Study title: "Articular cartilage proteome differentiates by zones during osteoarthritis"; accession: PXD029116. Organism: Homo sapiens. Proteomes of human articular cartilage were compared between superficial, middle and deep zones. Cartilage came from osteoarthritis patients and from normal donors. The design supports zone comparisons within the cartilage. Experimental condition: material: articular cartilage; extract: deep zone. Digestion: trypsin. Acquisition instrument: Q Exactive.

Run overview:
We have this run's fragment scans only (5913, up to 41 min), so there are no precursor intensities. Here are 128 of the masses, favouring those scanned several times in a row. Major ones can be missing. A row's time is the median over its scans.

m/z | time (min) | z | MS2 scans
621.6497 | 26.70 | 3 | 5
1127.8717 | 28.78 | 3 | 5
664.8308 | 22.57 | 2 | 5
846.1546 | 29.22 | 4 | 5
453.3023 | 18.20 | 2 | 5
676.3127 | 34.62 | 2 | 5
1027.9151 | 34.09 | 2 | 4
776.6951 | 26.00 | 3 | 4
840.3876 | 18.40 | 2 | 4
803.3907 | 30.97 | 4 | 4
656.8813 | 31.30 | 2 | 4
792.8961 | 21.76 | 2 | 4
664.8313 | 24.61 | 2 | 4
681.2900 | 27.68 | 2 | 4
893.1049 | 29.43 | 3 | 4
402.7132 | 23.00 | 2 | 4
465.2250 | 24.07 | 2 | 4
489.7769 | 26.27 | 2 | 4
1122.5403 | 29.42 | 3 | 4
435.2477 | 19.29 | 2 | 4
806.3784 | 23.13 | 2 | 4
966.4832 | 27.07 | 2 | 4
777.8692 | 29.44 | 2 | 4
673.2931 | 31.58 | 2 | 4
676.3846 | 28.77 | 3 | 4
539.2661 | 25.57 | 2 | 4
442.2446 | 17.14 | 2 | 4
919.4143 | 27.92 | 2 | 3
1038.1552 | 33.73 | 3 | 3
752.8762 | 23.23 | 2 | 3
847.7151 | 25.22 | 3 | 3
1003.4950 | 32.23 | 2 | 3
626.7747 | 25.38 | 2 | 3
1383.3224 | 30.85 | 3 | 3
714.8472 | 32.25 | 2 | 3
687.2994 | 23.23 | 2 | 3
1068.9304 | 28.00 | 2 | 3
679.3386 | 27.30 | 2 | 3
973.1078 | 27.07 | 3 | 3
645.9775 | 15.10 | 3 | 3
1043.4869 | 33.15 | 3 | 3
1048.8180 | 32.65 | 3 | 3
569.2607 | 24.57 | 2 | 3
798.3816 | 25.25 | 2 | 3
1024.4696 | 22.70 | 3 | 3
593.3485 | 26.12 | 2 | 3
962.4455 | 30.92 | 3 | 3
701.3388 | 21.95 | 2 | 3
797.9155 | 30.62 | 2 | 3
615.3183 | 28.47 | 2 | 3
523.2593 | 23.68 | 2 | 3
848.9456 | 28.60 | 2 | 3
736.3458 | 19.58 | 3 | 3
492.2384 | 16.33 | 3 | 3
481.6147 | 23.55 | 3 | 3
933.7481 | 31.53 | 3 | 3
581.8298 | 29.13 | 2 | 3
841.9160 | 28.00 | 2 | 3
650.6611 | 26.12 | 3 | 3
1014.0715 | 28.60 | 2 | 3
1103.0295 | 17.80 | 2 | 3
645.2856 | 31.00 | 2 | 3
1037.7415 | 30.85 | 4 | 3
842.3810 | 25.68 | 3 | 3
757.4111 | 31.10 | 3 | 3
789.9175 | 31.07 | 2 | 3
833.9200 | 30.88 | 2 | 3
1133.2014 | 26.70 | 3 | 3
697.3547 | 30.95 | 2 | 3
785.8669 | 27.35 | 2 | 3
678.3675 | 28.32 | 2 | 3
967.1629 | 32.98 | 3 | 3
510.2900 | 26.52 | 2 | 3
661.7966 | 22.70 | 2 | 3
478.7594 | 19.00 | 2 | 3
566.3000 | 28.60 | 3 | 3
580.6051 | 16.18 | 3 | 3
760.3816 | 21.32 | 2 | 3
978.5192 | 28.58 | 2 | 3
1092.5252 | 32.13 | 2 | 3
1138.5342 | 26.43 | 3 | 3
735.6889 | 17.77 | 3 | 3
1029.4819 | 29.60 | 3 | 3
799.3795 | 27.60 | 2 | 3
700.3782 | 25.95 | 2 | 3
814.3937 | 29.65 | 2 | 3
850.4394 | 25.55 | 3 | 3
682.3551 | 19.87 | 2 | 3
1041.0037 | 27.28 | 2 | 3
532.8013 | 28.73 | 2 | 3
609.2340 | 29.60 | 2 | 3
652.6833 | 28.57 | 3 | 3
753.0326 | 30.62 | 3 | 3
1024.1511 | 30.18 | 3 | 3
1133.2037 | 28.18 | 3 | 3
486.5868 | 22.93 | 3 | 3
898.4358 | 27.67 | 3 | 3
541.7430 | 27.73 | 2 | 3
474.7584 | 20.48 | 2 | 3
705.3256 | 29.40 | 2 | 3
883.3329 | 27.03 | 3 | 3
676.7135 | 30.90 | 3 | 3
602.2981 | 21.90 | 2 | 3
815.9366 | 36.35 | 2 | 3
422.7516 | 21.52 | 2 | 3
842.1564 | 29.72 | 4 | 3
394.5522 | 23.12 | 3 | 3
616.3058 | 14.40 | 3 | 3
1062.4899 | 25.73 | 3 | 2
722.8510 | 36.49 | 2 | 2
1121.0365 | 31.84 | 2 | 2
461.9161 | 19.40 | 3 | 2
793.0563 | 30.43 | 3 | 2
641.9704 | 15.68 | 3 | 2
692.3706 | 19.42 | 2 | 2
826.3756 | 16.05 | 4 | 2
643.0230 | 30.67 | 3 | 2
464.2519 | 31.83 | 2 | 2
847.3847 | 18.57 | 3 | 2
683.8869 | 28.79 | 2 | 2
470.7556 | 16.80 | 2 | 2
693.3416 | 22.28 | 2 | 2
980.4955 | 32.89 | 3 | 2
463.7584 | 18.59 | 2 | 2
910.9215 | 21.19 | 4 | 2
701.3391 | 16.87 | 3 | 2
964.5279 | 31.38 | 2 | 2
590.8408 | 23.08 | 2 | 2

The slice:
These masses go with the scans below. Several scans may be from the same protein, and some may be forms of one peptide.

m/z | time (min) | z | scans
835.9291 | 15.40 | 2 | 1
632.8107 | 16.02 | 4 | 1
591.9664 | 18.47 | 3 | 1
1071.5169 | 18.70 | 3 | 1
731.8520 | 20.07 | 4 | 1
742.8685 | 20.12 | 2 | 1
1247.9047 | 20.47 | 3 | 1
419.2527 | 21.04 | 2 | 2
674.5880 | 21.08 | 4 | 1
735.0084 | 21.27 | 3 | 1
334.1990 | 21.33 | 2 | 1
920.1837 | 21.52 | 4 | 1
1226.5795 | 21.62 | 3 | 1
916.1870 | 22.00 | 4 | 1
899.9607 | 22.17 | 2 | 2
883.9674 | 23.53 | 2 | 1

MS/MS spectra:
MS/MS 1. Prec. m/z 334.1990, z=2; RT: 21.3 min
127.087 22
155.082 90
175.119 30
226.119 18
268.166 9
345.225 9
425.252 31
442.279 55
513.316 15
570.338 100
Putative peptide: PGAPGLR (prob. 0.99)
Protein: Collagen alpha-1(II) chain (COL2A1, P02458) (or a close relative)
Marked peaks: 127.09 is a2, 155.08 is b2, 175.12 is y1, 226.12 is b3, 268.17 is internal PGL, 345.23 is y3, 425.25 is y4-NH3, 442.28 is y4, 513.32 is y5, 570.34 is y6

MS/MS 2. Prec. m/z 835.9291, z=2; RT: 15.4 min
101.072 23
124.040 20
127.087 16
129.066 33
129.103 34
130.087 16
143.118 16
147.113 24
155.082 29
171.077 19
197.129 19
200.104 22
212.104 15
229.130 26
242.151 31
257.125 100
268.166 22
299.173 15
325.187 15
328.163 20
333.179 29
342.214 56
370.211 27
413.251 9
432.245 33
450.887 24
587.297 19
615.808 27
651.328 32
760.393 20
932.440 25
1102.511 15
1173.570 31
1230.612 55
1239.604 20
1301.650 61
Putative peptide: GAAGIAGP[+15.9949]KGDRGDVGEK (prob. 0.70)
Protein: Collagen alpha-1(II) chain (COL2A1, P02458), if the peptide is right
Marked peaks: 101.07 is a2, 129.07 is b2, 129.10 is y1-H2O, 130.09 is y1-NH3, 147.11 is y1, 171.08 is internal GP[+15.9949], 200.10 is b3, 229.13 is a4, 242.15 is internal P[+15.9949]K, 257.13 is b4, 299.17 is internal GP[+15.9949]K, 333.18 is y3, 342.21 is a5, 370.21 is b5, 432.25 is y4, 587.30 is y11²⁺, 615.81 is y12²⁺, 651.33 is y13²⁺, 760.39 is y7, 932.44 is y9, 1230.61 is y12, 1239.60 is b14, 1301.65 is y13

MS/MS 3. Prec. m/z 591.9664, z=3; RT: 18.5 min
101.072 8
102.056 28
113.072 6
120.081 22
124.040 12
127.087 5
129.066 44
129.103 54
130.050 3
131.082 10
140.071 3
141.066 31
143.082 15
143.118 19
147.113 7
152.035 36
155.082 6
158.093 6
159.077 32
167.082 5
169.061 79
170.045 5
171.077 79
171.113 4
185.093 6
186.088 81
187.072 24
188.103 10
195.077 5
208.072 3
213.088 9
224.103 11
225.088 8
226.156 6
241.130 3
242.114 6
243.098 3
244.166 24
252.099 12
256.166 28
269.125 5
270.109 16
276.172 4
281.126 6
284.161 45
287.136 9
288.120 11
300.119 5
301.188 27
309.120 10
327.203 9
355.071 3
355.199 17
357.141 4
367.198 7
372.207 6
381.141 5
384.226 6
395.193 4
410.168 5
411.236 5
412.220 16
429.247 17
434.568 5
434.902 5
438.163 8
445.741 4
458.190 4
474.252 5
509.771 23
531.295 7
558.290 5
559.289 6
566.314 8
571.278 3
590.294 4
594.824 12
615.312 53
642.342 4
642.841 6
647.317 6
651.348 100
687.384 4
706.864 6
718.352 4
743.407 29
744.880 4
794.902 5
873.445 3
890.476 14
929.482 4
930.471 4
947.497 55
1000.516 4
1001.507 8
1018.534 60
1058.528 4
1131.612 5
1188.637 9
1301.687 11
Putative peptide: GQTGEP[+15.9949]GIAGFKGEQGPK (prob. 0.90)
Protein: Collagen alpha-1(II) chain (COL2A1, P02458)
Marked peaks: 101.07 is Imm-Q, 102.06 is Imm-E, 120.08 is Imm-F, 127.09 is internal GP-CO, 129.07 is internal AG, 129.10 is y1-H2O, 131.08 is internal TG-CO, 141.07 is internal TG-H2O, 143.08 is internal P[+15.9949]G-CO, 143.12 is internal GI-CO, 147.11 is y1, 155.08 is internal GP, 158.09 is a2, 159.08 is internal TG, 169.06 is b2-NH3, 171.08 is internal P[+15.9949]G, 171.11 is internal GI, 186.09 is b2, 187.07 is internal GE, 225.09 is internal EP[+15.9949]-H2O, 226.16 is y2-H2O, 243.10 is internal EP[+15.9949], 244.17 is y2, 269.13 is b3-H2O, 270.11 is b3-NH3, 276.17 is internal FK, 284.16 is y3-NH3, 287.14 is b3, 288.12 is internal TGE, 300.12 is internal GEP[+15.9949], 301.19 is y3, 355.20 is internal P[+15.9949]GIA, 357.14 is internal GEP[+15.9949]G, 372.21 is y7²⁺, 411.24 is y4-H2O, 412.22 is y4-NH3, 429.25 is y4, 445.74 is y8²⁺, 474.25 is y9²⁺, 509.77 is y10²⁺, 558.29 is y5, 559.29 is internal P[+15.9949]GIAGF, 566.31 is y11²⁺, 594.82 is y12²⁺, 615.31 is y6, 642.34 is y13-H2O²⁺, 651.35 is y13²⁺, 706.86 is y14-H2O²⁺, 743.41 is y7, 794.90 is y16²⁺, 873.45 is y8-NH3, 890.48 is y8, 929.48 is y9-H2O, 930.47 is y9-NH3, 947.50 is y9, 1000.52 is y10-H2O, 1001.51 is y10-NH3, 1018.53 is y10, 1131.61 is y11, 1188.64 is y12, 1301.69 is y13

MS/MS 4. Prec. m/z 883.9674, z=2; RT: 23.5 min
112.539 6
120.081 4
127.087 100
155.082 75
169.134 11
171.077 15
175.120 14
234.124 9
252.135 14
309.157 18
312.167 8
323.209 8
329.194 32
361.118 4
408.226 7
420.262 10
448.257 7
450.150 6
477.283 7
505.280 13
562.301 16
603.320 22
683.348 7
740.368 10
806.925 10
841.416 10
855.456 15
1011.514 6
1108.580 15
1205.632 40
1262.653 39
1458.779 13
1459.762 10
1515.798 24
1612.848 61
Putative peptide: GPPGPVGPPGLTGPAGEPGR (prob. 0.99)
Protein: Collagen alpha-1(II) chain (COL2A1, P02458)
Marked peaks: 127.09 is a2, 155.08 is b2, 175.12 is y1, 234.12 is b3-H2O, 252.14 is b3, 309.16 is b4, 312.17 is y3-NH3, 329.19 is y3, 408.23 is internal PGPVG, 448.26 is internal PPGPV, 477.28 is a6, 505.28 is b6, 562.30 is b7, 603.32 is y13²⁺, 683.35 is y7, 740.37 is y8, 806.93 is y18²⁺, 841.42 is y9, 855.46 is y19²⁺, 1108.58 is y12, 1205.63 is y13, 1262.65 is y14, 1458.78 is y16, 1515.80 is y17, 1612.85 is y18

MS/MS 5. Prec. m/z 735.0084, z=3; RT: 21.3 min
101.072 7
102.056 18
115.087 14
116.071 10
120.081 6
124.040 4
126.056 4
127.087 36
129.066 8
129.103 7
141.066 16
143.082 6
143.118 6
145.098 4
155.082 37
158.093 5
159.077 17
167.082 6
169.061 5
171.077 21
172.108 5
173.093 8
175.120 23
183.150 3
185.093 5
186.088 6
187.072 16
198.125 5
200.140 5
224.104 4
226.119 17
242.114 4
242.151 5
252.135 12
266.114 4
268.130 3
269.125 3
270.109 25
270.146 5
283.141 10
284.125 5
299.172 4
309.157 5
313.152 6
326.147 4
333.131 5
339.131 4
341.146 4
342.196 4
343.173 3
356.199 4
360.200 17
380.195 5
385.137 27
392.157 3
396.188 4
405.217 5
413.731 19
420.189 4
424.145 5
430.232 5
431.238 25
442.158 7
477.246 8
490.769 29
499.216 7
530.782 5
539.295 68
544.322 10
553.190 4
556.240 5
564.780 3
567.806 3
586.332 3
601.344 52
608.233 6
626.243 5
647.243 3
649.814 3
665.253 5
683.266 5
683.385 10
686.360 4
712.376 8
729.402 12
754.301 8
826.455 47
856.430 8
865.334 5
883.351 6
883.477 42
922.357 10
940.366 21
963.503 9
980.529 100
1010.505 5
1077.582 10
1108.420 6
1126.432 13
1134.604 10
Putative peptide: GEPGDDGPSGAEGPPGPQGLAGQR (prob. 0.99)
Protein: Collagen alpha-1(II) chain (COL2A1, P02458)
Marked peaks: 101.07 is Imm-Q, 102.06 is Imm-E, 127.09 is internal PG-CO, 129.07 is internal GA, 155.08 is internal PG, 158.09 is y1-NH3, 159.08 is a2, 167.08 is internal PS-H2O, 169.06 is b2-H2O, 175.12 is y1, 185.09 is internal PS, 186.09 is internal QG, 187.07 is b2, 198.13 is internal PQ-CO, 224.10 is internal GPS-H2O, 226.12 is internal PQ, 242.11 is internal GPS, 242.15 is internal GLA, 252.14 is internal GPP, 266.11 is b3-H2O, 270.11 is internal PGD, 283.14 is internal GPQ, 284.13 is b3, 299.17 is internal QGL, 309.16 is internal GPPG, 313.15 is a4, 341.15 is b4, 343.17 is y3-NH3, 360.20 is y3, 380.20 is internal PGPQ, 385.14 is internal PGDD, 405.22 is y8-NH3²⁺, 413.73 is y8²⁺, 431.24 is y4, 442.16 is internal PGDDG, 477.25 is internal PPGPQ, 490.77 is y10²⁺, 499.22 is internal PSGAEG, 530.78 is y11-NH3²⁺, 539.30 is y11²⁺, 544.32 is y5, 553.19 is b6-H2O, 567.81 is y12²⁺, 601.34 is y6, 712.38 is y7-NH3, 729.40 is y7, 826.46 is y8, 883.48 is y9, 922.36 is b11-H2O, 940.37 is b11, 963.50 is y10-NH3, 980.53 is y10, 1077.58 is y11, 1108.42 is b13-H2O, 1126.43 is b13, 1134.60 is y12

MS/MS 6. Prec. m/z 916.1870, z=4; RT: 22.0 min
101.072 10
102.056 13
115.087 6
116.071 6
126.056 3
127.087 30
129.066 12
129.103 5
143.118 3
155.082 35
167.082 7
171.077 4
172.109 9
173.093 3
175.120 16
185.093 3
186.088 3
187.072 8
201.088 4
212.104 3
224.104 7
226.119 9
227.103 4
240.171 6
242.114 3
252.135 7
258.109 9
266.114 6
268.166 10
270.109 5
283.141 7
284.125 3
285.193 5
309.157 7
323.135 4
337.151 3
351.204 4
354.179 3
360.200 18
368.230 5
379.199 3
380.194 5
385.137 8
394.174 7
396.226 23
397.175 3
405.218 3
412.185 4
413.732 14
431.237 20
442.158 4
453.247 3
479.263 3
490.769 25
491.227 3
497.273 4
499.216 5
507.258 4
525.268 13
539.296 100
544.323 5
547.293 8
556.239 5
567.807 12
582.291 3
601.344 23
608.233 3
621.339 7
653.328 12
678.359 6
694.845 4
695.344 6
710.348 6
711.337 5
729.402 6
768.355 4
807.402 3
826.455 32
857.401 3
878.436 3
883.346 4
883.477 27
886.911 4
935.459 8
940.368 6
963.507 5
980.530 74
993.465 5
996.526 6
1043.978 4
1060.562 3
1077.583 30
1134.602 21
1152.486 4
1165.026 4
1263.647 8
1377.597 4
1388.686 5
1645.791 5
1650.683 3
Against scan 5, the neutral mass is about 1458.72 Da heavier. Shared peaks include scan 5's y8²⁺, y9, y10, y10²⁺, y11, y11²⁺, y12 and y12²⁺. Moved by the same mass: that scan's b2 to 1645.79 (b18 here).
Putative peptide: AGEPGLQGPAGPP[+15.9949]GEKGEPGDDGPSGAEGPPGPQGLAGQR (prob. 0.65); else AGEPGLQGPAGPPGEKGEP[+15.9949]GDDGPSGAEGPPGPQGLAGQR (prob. 0.05)
Same sequence; the site is what is uncertain.
Protein: Collagen alpha-1(II) chain (COL2A1, P02458), if the peptide is right
Marked peaks (top candidate): 101.07 is a2, 102.06 is Imm-E, 127.09 is internal PG-CO, 129.07 is b2, 155.08 is internal PG, 167.08 is internal PS-H2O, 171.08 is internal P[+15.9949]G, 173.09 is internal AE-CO, 175.12 is y1, 185.09 is internal PS, 186.09 is internal QG, 187.07 is internal GE, 201.09 is internal AE, 224.10 is internal GPS-H2O, 226.12 is internal PQ, 227.10 is internal EP, 242.11 is internal GPS, 252.14 is internal GPP, 258.11 is b3, 266.11 is internal GEP-H2O, 268.17 is internal PGL, 270.11 is internal PGD, 283.14 is internal QGP, 284.13 is internal GEP, 309.16 is internal GPPG, 337.15 is b4-H2O, 354.18 is internal QGPA, 360.20 is y3, 380.19 is internal PGPQ, 385.14 is internal PGDD, 394.17 is b5-H2O, 396.23 is internal PGLQ, 397.18 is internal PP[+15.9949]GE, 405.22 is y8-NH3²⁺, 412.19 is b5, 413.73 is y8²⁺, 431.24 is y4, 442.16 is internal PGDDG, 453.25 is internal PGLQG, 490.77 is y10²⁺, 497.27 is a6, 499.22 is internal PSGAEG, 507.26 is b6-H2O, 525.27 is b6, 539.30 is y11²⁺, 544.32 is y5, 567.81 is y12²⁺, 582.29 is internal PP[+15.9949]GEKG, 601.34 is y6, 653.33 is b7, 710.35 is b8, 729.40 is y7, 807.40 is b9, 826.46 is y8, 878.44 is b10, 883.48 is y9, 935.46 is b11, 963.51 is y10-NH3, 980.53 is y10, 1043.98 is b23²⁺, 1060.56 is y11-NH3, 1077.58 is y11, 1134.60 is y12, 1263.65 is y13, 1645.79 is b18

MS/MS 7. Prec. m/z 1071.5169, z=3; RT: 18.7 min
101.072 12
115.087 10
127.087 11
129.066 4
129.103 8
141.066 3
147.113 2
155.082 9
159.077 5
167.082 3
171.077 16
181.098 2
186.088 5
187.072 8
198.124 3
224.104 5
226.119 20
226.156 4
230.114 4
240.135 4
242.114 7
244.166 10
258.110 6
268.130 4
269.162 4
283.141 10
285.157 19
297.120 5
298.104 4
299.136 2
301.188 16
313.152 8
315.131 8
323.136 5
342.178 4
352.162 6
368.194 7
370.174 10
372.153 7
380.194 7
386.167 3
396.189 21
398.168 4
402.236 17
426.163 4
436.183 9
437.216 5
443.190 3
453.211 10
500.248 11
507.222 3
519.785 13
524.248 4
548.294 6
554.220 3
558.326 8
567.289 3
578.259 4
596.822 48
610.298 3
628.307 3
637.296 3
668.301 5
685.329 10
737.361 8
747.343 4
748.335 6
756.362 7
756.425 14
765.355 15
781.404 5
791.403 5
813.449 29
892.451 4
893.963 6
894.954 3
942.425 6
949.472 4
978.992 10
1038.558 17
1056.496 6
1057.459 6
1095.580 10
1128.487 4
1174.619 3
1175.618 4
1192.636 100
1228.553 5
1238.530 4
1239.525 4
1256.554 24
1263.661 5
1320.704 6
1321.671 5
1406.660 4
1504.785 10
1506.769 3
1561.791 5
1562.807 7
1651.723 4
Putative peptide: GEQGEAGQKGDAGAP[+15.9949]GPQGPSGAPGPQGPTGVTGPK (prob. 0.70)
Protein: Collagen alpha-1(II) chain (COL2A1, P02458), if the peptide is right
Marked peaks: 101.07 is Imm-Q, 127.09 is internal GP-CO, 129.07 is internal AG, 129.10 is y1-H2O, 147.11 is y1, 155.08 is internal GP, 159.08 is a2, 171.08 is internal P[+15.9949]G, 186.09 is internal QG, 187.07 is b2, 198.12 is internal PQ-CO, 226.12 is internal PQ, 226.16 is y2-H2O, 230.11 is internal EQ-CO, 242.11 is internal GAP[+15.9949], 244.17 is y2, 258.11 is internal EQ, 268.13 is internal P[+15.9949]GP, 283.14 is internal GPQ, 297.12 is b3-H2O, 298.10 is b3-NH3, 299.14 is internal GAP[+15.9949]G, 301.19 is y3, 313.15 is internal AGAP[+15.9949], 315.13 is b3, 370.17 is internal QGPS, 372.15 is b4, 380.19 is internal PQGP, 386.17 is internal QGEA, 396.19 is internal P[+15.9949]GPQ, 402.24 is y4, 437.22 is internal PGPQG, 453.21 is internal P[+15.9949]GPQG, 519.79 is y11²⁺, 524.25 is internal PQGPSG, 548.29 is y12²⁺, 554.22 is b6-H2O, 558.33 is y6, 596.82 is y13²⁺, 756.43 is y8, 781.40 is y18²⁺, 813.45 is y9, 893.96 is y20²⁺, 942.43 is b10, 978.99 is y22²⁺, 1038.56 is y11, 1057.46 is b11, 1095.58 is y12, 1128.49 is b12, 1174.62 is y13-H2O, 1175.62 is y13-NH3, 1192.64 is y13, 1228.55 is a14, 1239.53 is b14-NH3, 1256.55 is b14, 1320.70 is y15, 1504.79 is y17, 1561.79 is y18, 1562.81 is y18 M+1, 1651.72 is b18

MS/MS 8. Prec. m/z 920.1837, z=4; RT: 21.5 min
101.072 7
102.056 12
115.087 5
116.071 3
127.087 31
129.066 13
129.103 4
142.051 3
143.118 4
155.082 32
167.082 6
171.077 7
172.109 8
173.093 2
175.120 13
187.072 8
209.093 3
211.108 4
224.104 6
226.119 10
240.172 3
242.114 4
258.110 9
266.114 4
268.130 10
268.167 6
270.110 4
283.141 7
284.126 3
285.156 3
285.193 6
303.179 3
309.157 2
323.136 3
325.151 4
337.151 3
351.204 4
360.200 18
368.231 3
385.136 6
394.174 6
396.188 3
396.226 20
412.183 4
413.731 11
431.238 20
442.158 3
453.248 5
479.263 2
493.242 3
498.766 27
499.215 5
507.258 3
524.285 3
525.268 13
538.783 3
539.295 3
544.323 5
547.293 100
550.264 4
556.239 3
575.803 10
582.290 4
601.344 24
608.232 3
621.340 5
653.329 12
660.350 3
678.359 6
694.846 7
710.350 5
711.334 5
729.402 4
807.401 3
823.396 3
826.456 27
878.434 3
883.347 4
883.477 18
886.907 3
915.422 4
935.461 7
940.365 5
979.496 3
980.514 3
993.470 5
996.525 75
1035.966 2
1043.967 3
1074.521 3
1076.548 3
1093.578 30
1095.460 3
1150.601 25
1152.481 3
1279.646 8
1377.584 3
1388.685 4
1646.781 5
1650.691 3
Against scan 5, the neutral mass is about 1474.70 Da heavier. The peaks in common include scan 5's y3, y4, y5, y6, y7, y8, y8²⁺ and y9.
Putative peptide: AGEPGLQGPAGPP[+15.9949]GEKGEPGDDGPSGAEGPP[+15.9949]GPQGLAGQR (prob. 0.55); else AGEPGLQGPAGPPGEKGEP[+15.9949]GDDGPSGAEGPP[+15.9949]GPQGLAGQR (prob. 0.10)
Same sequence; the site is what is uncertain.
Protein: Collagen alpha-1(II) chain (COL2A1, P02458), if the peptide is right
Marked peaks (top candidate): 101.07 is a2, 102.06 is Imm-E, 127.09 is internal PG-CO, 129.07 is b2, 155.08 is internal PG, 171.08 is internal P[+15.9949]G, 175.12 is y1, 187.07 is internal GE, 211.11 is internal PP[+15.9949], 224.10 is internal GPS-H2O, 226.12 is internal PQ, 242.11 is internal GPS, 258.11 is b3, 266.11 is internal GEP-H2O, 268.13 is internal GPP[+15.9949], 268.17 is internal PGL, 270.11 is internal PGD, 283.14 is internal QGP, 284.13 is internal GEP, 303.18 is y2, 325.15 is internal GPP[+15.9949]G, 337.15 is b4-H2O, 360.20 is y3, 385.14 is internal PGDD, 394.17 is b5-H2O, 396.19 is internal P[+15.9949]GPQ, 396.23 is internal PGLQ, 412.18 is b5, 413.73 is y8²⁺, 431.24 is y4, 442.16 is internal PGDDG, 453.25 is internal PGLQG, 493.24 is internal PP[+15.9949]GPQ, 498.77 is y10²⁺, 499.22 is internal PSGAEG, 507.26 is b6-H2O, 524.29 is internal PQGLAG, 525.27 is b6, 538.78 is y11-NH3²⁺, 544.32 is y5, 547.29 is y11²⁺, 550.26 is internal PP[+15.9949]GPQG, 575.80 is y12²⁺, 582.29 is internal PP[+15.9949]GEKG, 601.34 is y6, 653.33 is b7, 710.35 is b8, 729.40 is y7, 807.40 is b9, 823.40 is b18²⁺, 826.46 is y8, 878.43 is b10, 883.48 is y9, 935.46 is b11, 979.50 is y10-NH3, 996.53 is y10, 1043.97 is b23²⁺, 1076.55 is y11-NH3, 1093.58 is y11, 1150.60 is y12, 1279.65 is y13

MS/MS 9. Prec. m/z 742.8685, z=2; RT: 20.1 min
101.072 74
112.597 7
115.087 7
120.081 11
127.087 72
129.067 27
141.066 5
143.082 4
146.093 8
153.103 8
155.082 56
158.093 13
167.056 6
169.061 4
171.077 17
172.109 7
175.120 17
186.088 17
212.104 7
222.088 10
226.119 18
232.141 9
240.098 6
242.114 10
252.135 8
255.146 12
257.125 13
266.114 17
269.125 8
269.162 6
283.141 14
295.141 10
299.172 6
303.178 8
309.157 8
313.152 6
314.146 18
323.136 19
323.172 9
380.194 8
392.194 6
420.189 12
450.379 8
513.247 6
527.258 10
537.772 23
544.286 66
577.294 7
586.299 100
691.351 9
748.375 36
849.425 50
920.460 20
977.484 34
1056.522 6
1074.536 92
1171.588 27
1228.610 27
Putative peptide: GAQGPPGATGFP[+15.9949]GAAGR (prob. 0.70)
Protein: Collagen alpha-1(II) chain (COL2A1, P02458), if the peptide is right
Marked peaks: 101.07 is a2, 115.09 is internal AA-CO, 120.08 is Imm-F, 127.09 is internal GP-CO, 129.07 is b2, 143.08 is internal AA, 155.08 is internal GP, 158.09 is y1-NH3, 171.08 is internal P[+15.9949]G, 175.12 is y1, 186.09 is internal QG, 226.12 is internal PGA, 232.14 is y2, 240.10 is b3-NH3, 242.11 is internal P[+15.9949]GA, 252.14 is internal GPP, 257.13 is b3, 283.14 is internal QGP, 303.18 is y3, 309.16 is internal GPPG, 313.15 is internal P[+15.9949]GAA, 314.15 is b4, 323.17 is internal PPGA, 380.19 is internal QGPP, 527.26 is y6-NH3, 537.77 is y12²⁺, 544.29 is y6, 577.29 is y13-H2O²⁺, 586.30 is y13²⁺, 691.35 is y7, 748.38 is y8, 849.43 is y9, 920.46 is y10, 977.48 is y11, 1056.52 is y12-H2O, 1074.54 is y12, 1171.59 is y13, 1228.61 is y14

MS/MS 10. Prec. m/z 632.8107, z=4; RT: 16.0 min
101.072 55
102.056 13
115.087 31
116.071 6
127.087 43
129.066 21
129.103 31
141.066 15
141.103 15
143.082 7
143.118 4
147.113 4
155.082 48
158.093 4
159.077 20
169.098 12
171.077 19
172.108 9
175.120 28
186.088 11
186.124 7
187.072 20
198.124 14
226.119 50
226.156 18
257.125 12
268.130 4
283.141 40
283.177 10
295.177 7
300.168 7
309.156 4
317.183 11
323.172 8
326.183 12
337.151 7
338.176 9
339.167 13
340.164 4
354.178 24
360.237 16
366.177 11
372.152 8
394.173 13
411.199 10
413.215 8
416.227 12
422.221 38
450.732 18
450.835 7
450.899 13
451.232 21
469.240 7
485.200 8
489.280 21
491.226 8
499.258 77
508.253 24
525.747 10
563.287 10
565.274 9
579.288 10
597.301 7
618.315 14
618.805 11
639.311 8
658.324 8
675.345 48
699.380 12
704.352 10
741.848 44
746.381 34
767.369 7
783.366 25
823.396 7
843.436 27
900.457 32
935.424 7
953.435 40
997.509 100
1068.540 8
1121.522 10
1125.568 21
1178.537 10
Putative peptide: GEQGPKGEP[+15.9949]GPAGPQGAPGPAGEEGKR (prob. 0.75)
Protein: Collagen alpha-1(II) chain (COL2A1, P02458), if the peptide is right
Marked peaks: 101.07 is Imm-Q, 102.06 is Imm-E, 127.09 is internal GP-CO, 129.07 is internal AG, 141.10 is internal PA-CO, 143.08 is internal P[+15.9949]G-CO, 155.08 is internal GP, 158.09 is y1-NH3, 159.08 is a2, 169.10 is internal PA, 171.08 is internal P[+15.9949]G, 172.11 is y3-NH3²⁺, 175.12 is y1, 186.09 is internal QG, 186.12 is internal KG, 187.07 is b2, 198.12 is internal PQ-CO, 226.12 is internal PQ, 226.16 is internal PK, 257.13 is internal QGA, 268.13 is internal P[+15.9949]GP, 283.14 is internal QGP, 283.18 is internal GPK, 323.17 is internal PAGP, 338.18 is y6²⁺, 339.17 is internal P[+15.9949]GPA, 340.16 is internal GPQG, 354.18 is internal AGPQ, 360.24 is y3, 372.15 is b4, 413.22 is y8-H2O²⁺, 422.22 is y8²⁺, 450.73 is y9²⁺, 450.90 is y14³⁺, 451.23 is internal PAGPQ, 489.28 is y4, 499.26 is y10²⁺, 508.25 is internal PAGPQG, 525.75 is b11²⁺, 563.29 is y12²⁺, 579.29 is b6-H2O, 597.30 is b6, 618.81 is y13-NH3²⁺, 658.32 is y6-NH3, 675.35 is y6, 704.35 is y15²⁺, 746.38 is y7, 783.37 is b8, 843.44 is y8, 900.46 is y9, 935.42 is b10-H2O, 953.44 is b10, 997.51 is y10, 1068.54 is y11, 1121.52 is b12, 1125.57 is y12, 1178.54 is b13

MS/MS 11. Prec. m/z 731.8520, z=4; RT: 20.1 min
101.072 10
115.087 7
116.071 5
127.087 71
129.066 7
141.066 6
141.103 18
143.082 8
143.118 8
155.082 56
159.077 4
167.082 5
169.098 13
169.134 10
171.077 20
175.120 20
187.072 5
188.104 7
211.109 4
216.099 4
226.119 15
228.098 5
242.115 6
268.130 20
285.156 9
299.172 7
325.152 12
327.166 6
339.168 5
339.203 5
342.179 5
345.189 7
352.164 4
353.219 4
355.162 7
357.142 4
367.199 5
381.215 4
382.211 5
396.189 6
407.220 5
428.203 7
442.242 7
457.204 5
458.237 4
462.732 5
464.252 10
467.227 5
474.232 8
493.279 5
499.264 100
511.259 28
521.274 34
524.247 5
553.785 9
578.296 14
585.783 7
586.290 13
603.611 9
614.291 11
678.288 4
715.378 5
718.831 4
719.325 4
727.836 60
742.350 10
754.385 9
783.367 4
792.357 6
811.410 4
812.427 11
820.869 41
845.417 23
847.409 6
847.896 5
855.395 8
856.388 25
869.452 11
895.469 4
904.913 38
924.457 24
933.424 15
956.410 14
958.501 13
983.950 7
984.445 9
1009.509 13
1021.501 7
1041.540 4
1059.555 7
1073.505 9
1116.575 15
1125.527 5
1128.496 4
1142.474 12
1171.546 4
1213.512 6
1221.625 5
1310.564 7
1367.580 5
Putative peptide: GPP[+15.9949]GPVGPP[+15.9949]GLTGPAGEP[+15.9949]GREGSP[+15.9949]GADGPP[+15.9949]GR (prob. 0.70); else GP[+15.9949]PGPVGPP[+15.9949]GLTGPAGEP[+15.9949]GREGSP[+15.9949]GADGPP[+15.9949]GR (prob. 0.05)
Same sequence; the site is what is uncertain.
Protein: Collagen alpha-1(II) chain (COL2A1, P02458), if the peptide is right
Marked peaks (top candidate): 101.07 is internal AG-CO, 127.09 is a2, 129.07 is internal AG, 141.07 is internal TG-H2O, 141.10 is internal PA-CO, 143.08 is internal P[+15.9949]G-CO, 155.08 is b2, 159.08 is internal TG, 169.10 is internal PA, 171.08 is internal P[+15.9949]G, 175.12 is y1, 187.07 is internal GE, 211.11 is internal PP[+15.9949], 226.12 is internal GPA, 242.12 is internal P[+15.9949]GA, 268.13 is b3, 325.15 is b4, 327.17 is internal TGPA, 345.19 is y3, 355.16 is internal PAGE, 357.14 is internal GEP[+15.9949]G, 367.20 is internal P[+15.9949]GPV, 381.22 is internal PP[+15.9949]GL, 428.20 is y9²⁺, 442.24 is y4, 464.25 is internal PP[+15.9949]GPV, 493.28 is a6, 499.26 is y5, 521.27 is b6, 578.30 is b7, 603.61 is y19³⁺, 614.29 is y6, 718.83 is y15-H2O²⁺, 719.33 is y15-NH3²⁺, 727.84 is y15²⁺, 742.35 is y8, 792.36 is y16²⁺, 820.87 is y17²⁺, 845.42 is b10, 855.40 is y9, 856.39 is y18²⁺, 904.91 is y19²⁺, 933.42 is y20²⁺, 958.50 is b11, 983.95 is y21²⁺, 984.45 is y21²⁺ M+1, 1041.54 is b12-H2O, 1059.56 is b12, 1116.58 is b13, 1125.53 is y24²⁺, 1128.50 is y12

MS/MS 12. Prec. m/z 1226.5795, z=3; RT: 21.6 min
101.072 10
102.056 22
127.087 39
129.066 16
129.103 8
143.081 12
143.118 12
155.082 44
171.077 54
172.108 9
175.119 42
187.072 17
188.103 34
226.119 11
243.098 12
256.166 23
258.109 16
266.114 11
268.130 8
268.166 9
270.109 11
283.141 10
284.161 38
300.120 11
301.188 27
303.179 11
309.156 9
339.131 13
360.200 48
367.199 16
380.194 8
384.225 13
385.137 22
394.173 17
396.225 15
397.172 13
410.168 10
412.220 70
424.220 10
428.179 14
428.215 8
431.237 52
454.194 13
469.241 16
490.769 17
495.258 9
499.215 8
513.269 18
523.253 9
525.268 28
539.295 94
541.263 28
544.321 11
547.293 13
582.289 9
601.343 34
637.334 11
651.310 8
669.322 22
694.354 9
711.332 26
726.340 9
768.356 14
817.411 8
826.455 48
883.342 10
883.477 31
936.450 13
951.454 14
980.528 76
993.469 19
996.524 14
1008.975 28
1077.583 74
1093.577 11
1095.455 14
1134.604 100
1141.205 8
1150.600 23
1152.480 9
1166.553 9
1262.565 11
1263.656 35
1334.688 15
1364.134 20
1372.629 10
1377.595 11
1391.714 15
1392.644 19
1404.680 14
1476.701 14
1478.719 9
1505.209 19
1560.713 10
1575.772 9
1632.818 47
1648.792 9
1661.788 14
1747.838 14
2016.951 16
Against scan 5, this peptide measures about 1474.71 Da heavier. The peaks in common include scan 5's y6, y8, y9, y10, y10²⁺, y11, y11²⁺ and y12. Shifted by that mass: scan 5's b2 to 1661.79 (b18 here).
Putative peptide: AGEP[+15.9949]GLQGPAGPP[+15.9949]GEKGEPGDDGPSGAEGPPGPQGLAGQR (prob. 0.70)
Protein: Collagen alpha-1(II) chain (COL2A1, P02458), if the peptide is right
Marked peaks: 101.07 is a2, 102.06 is Imm-E, 127.09 is internal GP-CO, 129.07 is b2, 143.08 is internal P[+15.9949]G-CO, 155.08 is internal GP, 171.08 is internal P[+15.9949]G, 175.12 is y1, 187.07 is internal GE, 226.12 is internal PQ, 243.10 is internal EP[+15.9949], 258.11 is b3, 268.13 is internal GPP[+15.9949], 270.11 is internal PGD, 283.14 is internal QGP, 284.16 is internal P[+15.9949]GL, 300.12 is internal GEP[+15.9949], 303.18 is y2, 309.16 is internal GPPG, 360.20 is y3, 380.19 is internal PGPQ, 385.14 is internal PGDD, 396.23 is internal LQGP, 397.17 is internal PP[+15.9949]GE, 410.17 is b5-H2O, 412.22 is internal P[+15.9949]GLQ, 428.18 is b5, 428.22 is internal P[+15.9949]GEK, 431.24 is y4, 469.24 is internal P[+15.9949]GLQG, 490.77 is y10²⁺, 499.22 is internal PSGAEG, 513.27 is a6, 523.25 is b6-H2O, 525.27 is internal PP[+15.9949]GEK, 539.30 is y11²⁺, 541.26 is b6, 544.32 is y5, 582.29 is internal PP[+15.9949]GEKG, 601.34 is y6, 651.31 is b7-H2O, 669.32 is b7, 726.34 is b8, 826.46 is y8, 883.48 is y9, 951.45 is b11, 980.53 is y10, 1008.98 is y22²⁺, 1077.58 is y11, 1134.60 is y12, 1263.66 is y13, 1334.69 is y14, 1364.13 is y29²⁺, 1391.71 is y15, 1392.64 is y30²⁺, 1476.70 is y32²⁺, 1505.21 is y33²⁺, 1560.71 is y34-NH3²⁺, 1632.82 is y18, 1661.79 is b18, 1747.84 is y19, 2016.95 is y22

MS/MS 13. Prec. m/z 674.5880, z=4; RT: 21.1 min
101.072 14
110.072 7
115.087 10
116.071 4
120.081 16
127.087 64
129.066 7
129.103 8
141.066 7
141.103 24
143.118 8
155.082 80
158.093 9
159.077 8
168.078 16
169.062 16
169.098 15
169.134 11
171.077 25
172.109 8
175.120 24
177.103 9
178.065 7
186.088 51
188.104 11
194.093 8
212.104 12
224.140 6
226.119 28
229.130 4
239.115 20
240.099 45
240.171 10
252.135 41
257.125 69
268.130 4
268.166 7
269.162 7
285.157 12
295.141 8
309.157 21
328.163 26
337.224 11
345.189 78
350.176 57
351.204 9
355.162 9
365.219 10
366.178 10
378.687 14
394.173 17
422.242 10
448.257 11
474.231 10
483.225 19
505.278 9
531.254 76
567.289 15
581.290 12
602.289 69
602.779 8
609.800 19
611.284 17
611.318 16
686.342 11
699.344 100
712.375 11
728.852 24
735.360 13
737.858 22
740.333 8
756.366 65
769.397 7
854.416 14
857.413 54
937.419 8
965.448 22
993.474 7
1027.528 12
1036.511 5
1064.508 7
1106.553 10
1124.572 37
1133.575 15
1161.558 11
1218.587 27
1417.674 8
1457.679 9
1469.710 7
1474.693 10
Putative peptide: QGAPGASGDRGPP[+15.9949]GPVGPPGLTGPAGEP[+15.9949]GR (prob. 0.65)
Protein: Collagen alpha-1(II) chain (COL2A1, P02458), if the peptide is right
Marked peaks: 101.07 is a1, 127.09 is internal PG-CO, 129.07 is internal GA, 141.07 is internal AS-H2O, 141.10 is internal AP-CO, 155.08 is internal PG, 158.09 is a2, 159.08 is internal AS, 168.08 is b2-H2O, 169.06 is b2-NH3, 169.10 is internal AP, 171.08 is internal P[+15.9949]G, 175.12 is y1, 186.09 is b2, 226.12 is internal GAP, 229.13 is a3, 239.12 is b3-H2O, 240.10 is b3-NH3, 252.14 is internal GPP, 257.13 is b3, 268.13 is internal GPP[+15.9949], 268.17 is internal PGL, 309.16 is internal GPPG, 328.16 is y3-NH3, 345.19 is y3, 350.18 is y7²⁺, 351.20 is internal PVGP, 355.16 is internal PAGE, 365.22 is internal PPGL, 378.69 is y8²⁺, 394.17 is b5-NH3, 448.26 is internal PVGPP, 474.23 is y4, 505.28 is internal PVGPPG, 531.25 is y5, 602.29 is y6, 602.78 is b14-NH3²⁺, 611.28 is b14²⁺, 611.32 is y13²⁺, 699.34 is y7, 728.85 is b17-H2O²⁺, 737.86 is b17²⁺, 756.37 is y8, 854.42 is b20-H2O²⁺, 857.41 is y9, 937.42 is b11-NH3, 1027.53 is y11, 1106.55 is y12-H2O, 1124.57 is y12, 1417.67 is b16, 1457.68 is b17-NH3

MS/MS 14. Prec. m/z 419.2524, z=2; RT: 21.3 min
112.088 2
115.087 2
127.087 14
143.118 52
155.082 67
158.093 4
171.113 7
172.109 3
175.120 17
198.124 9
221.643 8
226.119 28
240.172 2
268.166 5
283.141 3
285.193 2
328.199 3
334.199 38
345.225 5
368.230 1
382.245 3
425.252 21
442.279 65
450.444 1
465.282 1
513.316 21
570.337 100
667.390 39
Compared with scan 1, the neutral mass is about 170.11 Da heavier. Recurring here: scan 1's y1, y3, y4, y5 and y6.
Putative peptide: GLPGAPGLR (prob. 0.99)
Protein: Collagen alpha-1(II) chain (COL2A1, P02458)
Marked peaks: 112.09 is Imm-R-NH3, 127.09 is internal PG-CO, 143.12 is a2, 155.08 is internal PG, 158.09 is y1-NH3, 171.11 is b2, 175.12 is y1, 221.64 is y4²⁺, 226.12 is internal PGA, 240.17 is a3, 268.17 is b3, 283.14 is internal GAPG, 328.20 is y3-NH3, 334.20 is y7²⁺, 345.23 is y3, 425.25 is y4-NH3, 442.28 is y4, 513.32 is y5, 570.34 is y6, 667.39 is y7

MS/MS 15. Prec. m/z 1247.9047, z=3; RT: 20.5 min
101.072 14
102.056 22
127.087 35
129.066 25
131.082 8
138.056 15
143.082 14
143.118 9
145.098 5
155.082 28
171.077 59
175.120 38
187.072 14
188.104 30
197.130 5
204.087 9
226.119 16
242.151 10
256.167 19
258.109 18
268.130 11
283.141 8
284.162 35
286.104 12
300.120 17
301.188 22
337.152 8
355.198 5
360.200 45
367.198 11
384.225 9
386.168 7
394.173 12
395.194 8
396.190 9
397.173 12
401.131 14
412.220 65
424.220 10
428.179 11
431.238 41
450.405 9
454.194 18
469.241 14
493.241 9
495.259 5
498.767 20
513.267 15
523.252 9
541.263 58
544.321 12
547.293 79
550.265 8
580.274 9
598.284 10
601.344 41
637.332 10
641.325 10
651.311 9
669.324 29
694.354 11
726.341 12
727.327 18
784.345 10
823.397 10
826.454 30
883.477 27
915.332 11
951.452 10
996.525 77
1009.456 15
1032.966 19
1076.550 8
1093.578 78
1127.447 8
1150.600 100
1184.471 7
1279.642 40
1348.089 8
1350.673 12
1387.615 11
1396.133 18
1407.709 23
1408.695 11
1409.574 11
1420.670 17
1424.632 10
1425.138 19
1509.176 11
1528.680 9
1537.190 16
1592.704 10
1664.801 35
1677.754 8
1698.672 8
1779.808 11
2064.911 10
Relative to scan 5, this peptide measures about 1538.69 Da heavier. The peaks in common include that scan's y1, y3, y4, y5, y6, y8 and y9.
Putative peptide: AGEP[+15.9949]GLQGPAGP[+15.9949]P[+15.9949]GEKGEP[+15.9949]GDDGP[+15.9949]SGAEGPP[+15.9949]GPQGLAGQR (prob. 0.70)
Protein: Collagen alpha-1(II) chain (COL2A1, P02458), if the peptide is right
Marked peaks: 101.07 is a2, 102.06 is Imm-E, 127.09 is internal GP-CO, 129.07 is b2, 143.08 is internal P[+15.9949]G-CO, 155.08 is internal GP, 171.08 is internal P[+15.9949]G, 175.12 is y1, 187.07 is internal GE, 226.12 is internal PQ, 242.15 is internal LQ, 258.11 is b3, 268.13 is internal GPP[+15.9949], 283.14 is internal QGP, 284.16 is internal P[+15.9949]GL, 286.10 is internal P[+15.9949]GD, 300.12 is internal GEP[+15.9949], 360.20 is y3, 396.19 is internal P[+15.9949]GPQ, 397.17 is internal EGPP[+15.9949], 401.13 is internal P[+15.9949]GDD, 412.22 is internal P[+15.9949]GLQ, 428.18 is b5, 431.24 is y4, 469.24 is internal P[+15.9949]GLQG, 493.24 is internal PP[+15.9949]GPQ, 498.77 is y10²⁺, 513.27 is a6, 523.25 is b6-H2O, 541.26 is b6, 544.32 is y5, 547.29 is y11²⁺, 550.27 is internal PP[+15.9949]GPQG, 598.28 is internal P[+15.9949]P[+15.9949]GEKG, 601.34 is y6, 641.33 is a7, 651.31 is b7-H2O, 669.32 is b7, 726.34 is b8, 823.40 is b9, 826.45 is y8, 883.48 is y9, 951.45 is b11, 996.53 is y10, 1032.97 is y22²⁺, 1076.55 is y11-NH3, 1093.58 is y11, 1150.60 is y12, 1279.64 is y13, 1350.67 is y14, 1387.62 is y29-NH3²⁺, 1396.13 is y29²⁺, 1407.71 is y15, 1424.63 is y30²⁺, 1425.14 is y30²⁺ M+1, 1528.68 is y33-NH3²⁺, 1537.19 is y33²⁺, 1592.70 is y34-NH3²⁺, 1664.80 is y18, 2064.91 is y22

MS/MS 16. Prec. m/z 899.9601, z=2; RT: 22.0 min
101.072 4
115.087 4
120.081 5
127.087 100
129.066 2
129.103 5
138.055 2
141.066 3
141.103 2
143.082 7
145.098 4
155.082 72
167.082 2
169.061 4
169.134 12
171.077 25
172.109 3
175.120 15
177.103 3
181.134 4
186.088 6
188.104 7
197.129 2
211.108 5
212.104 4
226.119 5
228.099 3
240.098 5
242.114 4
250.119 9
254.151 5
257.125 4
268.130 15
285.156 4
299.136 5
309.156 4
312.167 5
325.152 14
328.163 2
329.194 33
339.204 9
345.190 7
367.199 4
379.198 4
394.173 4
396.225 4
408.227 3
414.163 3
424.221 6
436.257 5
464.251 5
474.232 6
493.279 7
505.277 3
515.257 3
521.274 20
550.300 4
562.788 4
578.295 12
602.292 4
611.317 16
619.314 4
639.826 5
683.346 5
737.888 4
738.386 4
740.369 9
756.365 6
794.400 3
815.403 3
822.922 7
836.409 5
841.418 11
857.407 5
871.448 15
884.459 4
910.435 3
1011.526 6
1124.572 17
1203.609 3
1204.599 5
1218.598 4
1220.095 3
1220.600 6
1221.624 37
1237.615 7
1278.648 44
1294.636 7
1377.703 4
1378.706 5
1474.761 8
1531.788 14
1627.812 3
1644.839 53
Relative to scan 4, this peptide measures about 31.99 Da heavier. Shared peaks include that scan's b2, y1, y3, y7, y8 and y9. Moved by the same mass, divided by the ion's charge: scan 4's y18 to 1644.84, y18²⁺ to 822.92, y19²⁺ to 871.45.
Putative peptide: GPP[+15.9949]GPVGPP[+15.9949]GLTGPAGEPGR (prob. 0.90)
Protein: Collagen alpha-1(II) chain (COL2A1, P02458)
Marked peaks: 101.07 is internal AG-CO, 127.09 is a2, 129.07 is internal AG, 143.08 is internal P[+15.9949]G-CO, 155.08 is b2, 169.13 is internal PV-CO, 171.08 is internal P[+15.9949]G, 175.12 is y1, 197.13 is internal PV, 211.11 is internal PP[+15.9949], 226.12 is internal GPA, 250.12 is b3-H2O, 254.15 is internal GPV, 268.13 is b3, 312.17 is y3-NH3, 325.15 is b4, 329.19 is y3, 367.20 is internal P[+15.9949]GPV, 424.22 is internal P[+15.9949]GPVG, 464.25 is internal PP[+15.9949]GPV, 493.28 is a6, 515.26 is y5, 521.27 is b6, 550.30 is a7, 562.79 is y12²⁺, 578.30 is b7, 611.32 is y13²⁺, 639.83 is y14²⁺, 683.35 is y7, 737.89 is y16²⁺, 738.39 is y16²⁺ M+1, 740.37 is y8, 822.92 is y18²⁺, 841.42 is y9, 871.45 is y19²⁺, 1011.53 is y11, 1124.57 is y12, 1203.61 is y13-H2O, 1204.60 is y13-NH3, 1221.62 is y13, 1278.65 is y14, 1474.76 is y16, 1531.79 is y17, 1627.81 is y18-NH3, 1644.84 is y18

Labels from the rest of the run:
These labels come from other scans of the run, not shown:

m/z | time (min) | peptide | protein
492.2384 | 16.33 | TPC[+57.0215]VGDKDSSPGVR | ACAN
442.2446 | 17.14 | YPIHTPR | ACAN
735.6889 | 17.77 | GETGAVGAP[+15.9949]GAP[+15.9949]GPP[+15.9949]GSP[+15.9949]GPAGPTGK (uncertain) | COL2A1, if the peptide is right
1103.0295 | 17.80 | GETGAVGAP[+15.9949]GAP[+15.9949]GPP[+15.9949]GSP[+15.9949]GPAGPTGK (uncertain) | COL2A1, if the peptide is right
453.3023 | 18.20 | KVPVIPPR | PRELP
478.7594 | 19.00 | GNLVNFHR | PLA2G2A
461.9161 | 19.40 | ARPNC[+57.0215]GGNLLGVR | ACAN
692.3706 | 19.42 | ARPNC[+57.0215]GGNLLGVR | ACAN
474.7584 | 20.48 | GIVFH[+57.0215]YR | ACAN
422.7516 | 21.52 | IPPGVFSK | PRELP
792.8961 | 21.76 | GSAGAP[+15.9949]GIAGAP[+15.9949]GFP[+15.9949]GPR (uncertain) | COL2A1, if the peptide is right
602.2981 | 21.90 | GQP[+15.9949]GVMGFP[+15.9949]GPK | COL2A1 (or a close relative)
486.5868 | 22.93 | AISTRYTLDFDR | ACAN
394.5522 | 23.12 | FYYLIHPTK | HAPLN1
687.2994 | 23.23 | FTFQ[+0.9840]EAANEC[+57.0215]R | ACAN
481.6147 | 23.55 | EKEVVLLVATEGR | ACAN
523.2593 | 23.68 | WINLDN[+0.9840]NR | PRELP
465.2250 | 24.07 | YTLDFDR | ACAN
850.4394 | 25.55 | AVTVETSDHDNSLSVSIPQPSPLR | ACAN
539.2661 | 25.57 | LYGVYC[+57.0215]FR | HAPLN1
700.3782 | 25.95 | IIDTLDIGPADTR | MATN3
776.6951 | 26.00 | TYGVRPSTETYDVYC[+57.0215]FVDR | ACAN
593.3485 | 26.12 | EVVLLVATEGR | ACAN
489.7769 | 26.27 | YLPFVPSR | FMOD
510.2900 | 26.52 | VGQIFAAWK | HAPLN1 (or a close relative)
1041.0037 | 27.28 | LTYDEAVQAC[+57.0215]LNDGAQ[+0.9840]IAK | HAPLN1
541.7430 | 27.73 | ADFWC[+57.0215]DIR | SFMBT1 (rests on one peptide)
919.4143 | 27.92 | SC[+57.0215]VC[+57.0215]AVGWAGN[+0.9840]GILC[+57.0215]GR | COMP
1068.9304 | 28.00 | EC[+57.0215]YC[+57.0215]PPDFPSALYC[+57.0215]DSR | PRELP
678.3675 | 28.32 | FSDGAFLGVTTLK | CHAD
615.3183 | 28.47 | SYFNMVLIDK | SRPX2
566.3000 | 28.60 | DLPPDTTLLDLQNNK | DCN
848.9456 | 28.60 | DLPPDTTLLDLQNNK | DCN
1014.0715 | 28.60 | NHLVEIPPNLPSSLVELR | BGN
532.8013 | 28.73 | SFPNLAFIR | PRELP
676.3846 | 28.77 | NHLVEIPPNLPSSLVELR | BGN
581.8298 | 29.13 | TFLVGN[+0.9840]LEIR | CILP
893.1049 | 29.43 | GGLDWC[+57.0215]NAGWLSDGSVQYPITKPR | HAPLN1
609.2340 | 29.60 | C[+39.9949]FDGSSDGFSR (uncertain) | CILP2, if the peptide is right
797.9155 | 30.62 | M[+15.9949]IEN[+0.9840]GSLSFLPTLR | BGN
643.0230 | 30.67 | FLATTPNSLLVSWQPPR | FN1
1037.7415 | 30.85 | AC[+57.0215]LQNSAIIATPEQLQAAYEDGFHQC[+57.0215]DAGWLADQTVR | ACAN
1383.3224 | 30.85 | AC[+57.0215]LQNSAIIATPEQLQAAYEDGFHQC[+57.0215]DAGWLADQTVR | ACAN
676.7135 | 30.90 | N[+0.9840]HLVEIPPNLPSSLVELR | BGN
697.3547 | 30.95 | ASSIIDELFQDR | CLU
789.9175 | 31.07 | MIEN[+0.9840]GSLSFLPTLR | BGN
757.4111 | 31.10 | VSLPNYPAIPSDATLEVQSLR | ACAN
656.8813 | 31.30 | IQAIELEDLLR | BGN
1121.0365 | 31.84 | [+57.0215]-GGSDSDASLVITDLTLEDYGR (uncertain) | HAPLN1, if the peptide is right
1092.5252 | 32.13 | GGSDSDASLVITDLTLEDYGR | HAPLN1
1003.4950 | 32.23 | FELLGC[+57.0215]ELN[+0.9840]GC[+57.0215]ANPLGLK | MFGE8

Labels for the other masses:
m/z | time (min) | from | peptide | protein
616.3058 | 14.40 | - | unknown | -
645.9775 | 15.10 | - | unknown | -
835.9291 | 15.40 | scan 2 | GAAGIAGP[+15.9949]KGDRGDVGEK (uncertain) | COL2A1, if the peptide is right
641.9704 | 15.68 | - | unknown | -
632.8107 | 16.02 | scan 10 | GEQGPKGEP[+15.9949]GPAGPQGAPGPAGEEGKR (uncertain) | COL2A1, if the peptide is right
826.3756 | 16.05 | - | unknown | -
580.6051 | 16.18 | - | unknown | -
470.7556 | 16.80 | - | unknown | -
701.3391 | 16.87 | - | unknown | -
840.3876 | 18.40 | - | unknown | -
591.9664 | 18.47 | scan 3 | GQTGEP[+15.9949]GIAGFKGEQGPK | COL2A1
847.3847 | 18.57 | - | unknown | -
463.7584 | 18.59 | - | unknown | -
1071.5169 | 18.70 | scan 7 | GEQGEAGQKGDAGAP[+15.9949]GPQGPSGAPGPQGPTGVTGPK (uncertain) | COL2A1, if the peptide is right
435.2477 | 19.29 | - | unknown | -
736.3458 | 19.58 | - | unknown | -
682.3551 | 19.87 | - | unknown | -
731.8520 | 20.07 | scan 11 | GPP[+15.9949]GPVGPP[+15.9949]GLTGPAGEP[+15.9949]GREGSP[+15.9949]GADGPP[+15.9949]GR (uncertain) | COL2A1, if the peptide is right
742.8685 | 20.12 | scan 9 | GAQGPPGATGFP[+15.9949]GAAGR (uncertain) | COL2A1, if the peptide is right
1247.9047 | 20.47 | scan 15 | AGEP[+15.9949]GLQGPAGP[+15.9949]P[+15.9949]GEKGEP[+15.9949]GDDGP[+15.9949]SGAEGPP[+15.9949]GPQGLAGQR (uncertain) | COL2A1, if the peptide is right
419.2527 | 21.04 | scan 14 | GLPGAPGLR | COL2A1
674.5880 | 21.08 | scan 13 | QGAPGASGDRGPP[+15.9949]GPVGPPGLTGPAGEP[+15.9949]GR (uncertain) | COL2A1, if the peptide is right
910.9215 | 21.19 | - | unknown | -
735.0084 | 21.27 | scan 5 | GEPGDDGPSGAEGPPGPQGLAGQR | COL2A1
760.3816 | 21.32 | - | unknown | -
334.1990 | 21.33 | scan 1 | PGAPGLR | COL2A1 (or a close relative)
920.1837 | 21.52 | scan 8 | AGEPGLQGPAGPP[+15.9949]GEKGEPGDDGPSGAEGPP[+15.9949]GPQGLAGQR (uncertain) | COL2A1, if the peptide is right
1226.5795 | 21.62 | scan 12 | AGEP[+15.9949]GLQGPAGPP[+15.9949]GEKGEPGDDGPSGAEGPPGPQGLAGQR (uncertain) | COL2A1, if the peptide is right
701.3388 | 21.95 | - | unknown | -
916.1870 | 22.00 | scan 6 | AGEPGLQGPAGPP[+15.9949]GEKGEPGDDGPSGAEGPPGPQGLAGQR (uncertain) | COL2A1, if the peptide is right
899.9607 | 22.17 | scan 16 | GPP[+15.9949]GPVGPP[+15.9949]GLTGPAGEPGR | COL2A1
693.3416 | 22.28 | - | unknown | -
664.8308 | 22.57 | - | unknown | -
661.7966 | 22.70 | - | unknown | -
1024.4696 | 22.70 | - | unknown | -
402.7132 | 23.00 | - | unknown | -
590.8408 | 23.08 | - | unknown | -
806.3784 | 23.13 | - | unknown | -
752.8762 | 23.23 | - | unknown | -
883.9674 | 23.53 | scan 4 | GPPGPVGPPGLTGPAGEPGR | COL2A1
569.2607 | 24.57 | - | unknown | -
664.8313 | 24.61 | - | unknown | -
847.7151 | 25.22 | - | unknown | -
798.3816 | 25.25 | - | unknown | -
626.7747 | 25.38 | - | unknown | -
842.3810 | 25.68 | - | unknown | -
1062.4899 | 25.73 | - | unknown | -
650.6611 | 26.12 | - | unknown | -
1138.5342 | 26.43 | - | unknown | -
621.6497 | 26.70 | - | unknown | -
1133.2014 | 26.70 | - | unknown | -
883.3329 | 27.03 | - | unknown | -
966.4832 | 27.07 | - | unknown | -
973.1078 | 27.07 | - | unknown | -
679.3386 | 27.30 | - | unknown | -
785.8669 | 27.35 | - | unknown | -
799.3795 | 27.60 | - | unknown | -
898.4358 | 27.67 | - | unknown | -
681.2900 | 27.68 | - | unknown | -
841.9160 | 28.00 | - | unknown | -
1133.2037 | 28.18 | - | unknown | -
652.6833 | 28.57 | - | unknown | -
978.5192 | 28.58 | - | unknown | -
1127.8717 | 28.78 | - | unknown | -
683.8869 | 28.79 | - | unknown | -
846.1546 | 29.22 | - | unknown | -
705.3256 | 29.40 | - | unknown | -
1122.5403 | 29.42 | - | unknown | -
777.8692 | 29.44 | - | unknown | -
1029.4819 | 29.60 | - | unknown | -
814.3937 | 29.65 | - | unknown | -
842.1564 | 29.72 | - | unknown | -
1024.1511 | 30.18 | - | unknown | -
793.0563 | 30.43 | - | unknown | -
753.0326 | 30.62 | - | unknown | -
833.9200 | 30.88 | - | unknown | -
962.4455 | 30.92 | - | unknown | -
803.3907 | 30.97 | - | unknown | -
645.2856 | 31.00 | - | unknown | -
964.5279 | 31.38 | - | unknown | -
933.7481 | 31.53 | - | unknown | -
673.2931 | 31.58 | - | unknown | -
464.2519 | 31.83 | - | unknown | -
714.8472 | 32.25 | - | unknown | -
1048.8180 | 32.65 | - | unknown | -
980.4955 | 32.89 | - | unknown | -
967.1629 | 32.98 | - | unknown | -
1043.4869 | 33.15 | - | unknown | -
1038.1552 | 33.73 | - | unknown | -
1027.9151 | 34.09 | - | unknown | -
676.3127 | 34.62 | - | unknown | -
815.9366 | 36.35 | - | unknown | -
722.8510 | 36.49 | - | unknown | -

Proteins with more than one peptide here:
- Scans 1, 3, 4, 5, 14 and 16: 5 peptides of Collagen alpha-1(II) chain (COL2A1, P02458). These scans cover residues 453-470, 621-629, 957-980 and 1017-1036 of its 1487 residues. 1 of the peptides could also come from a close relative. Scans 2, 6, 7, 8, 9, 10, 11, 12, 13 and 15 may belong here too.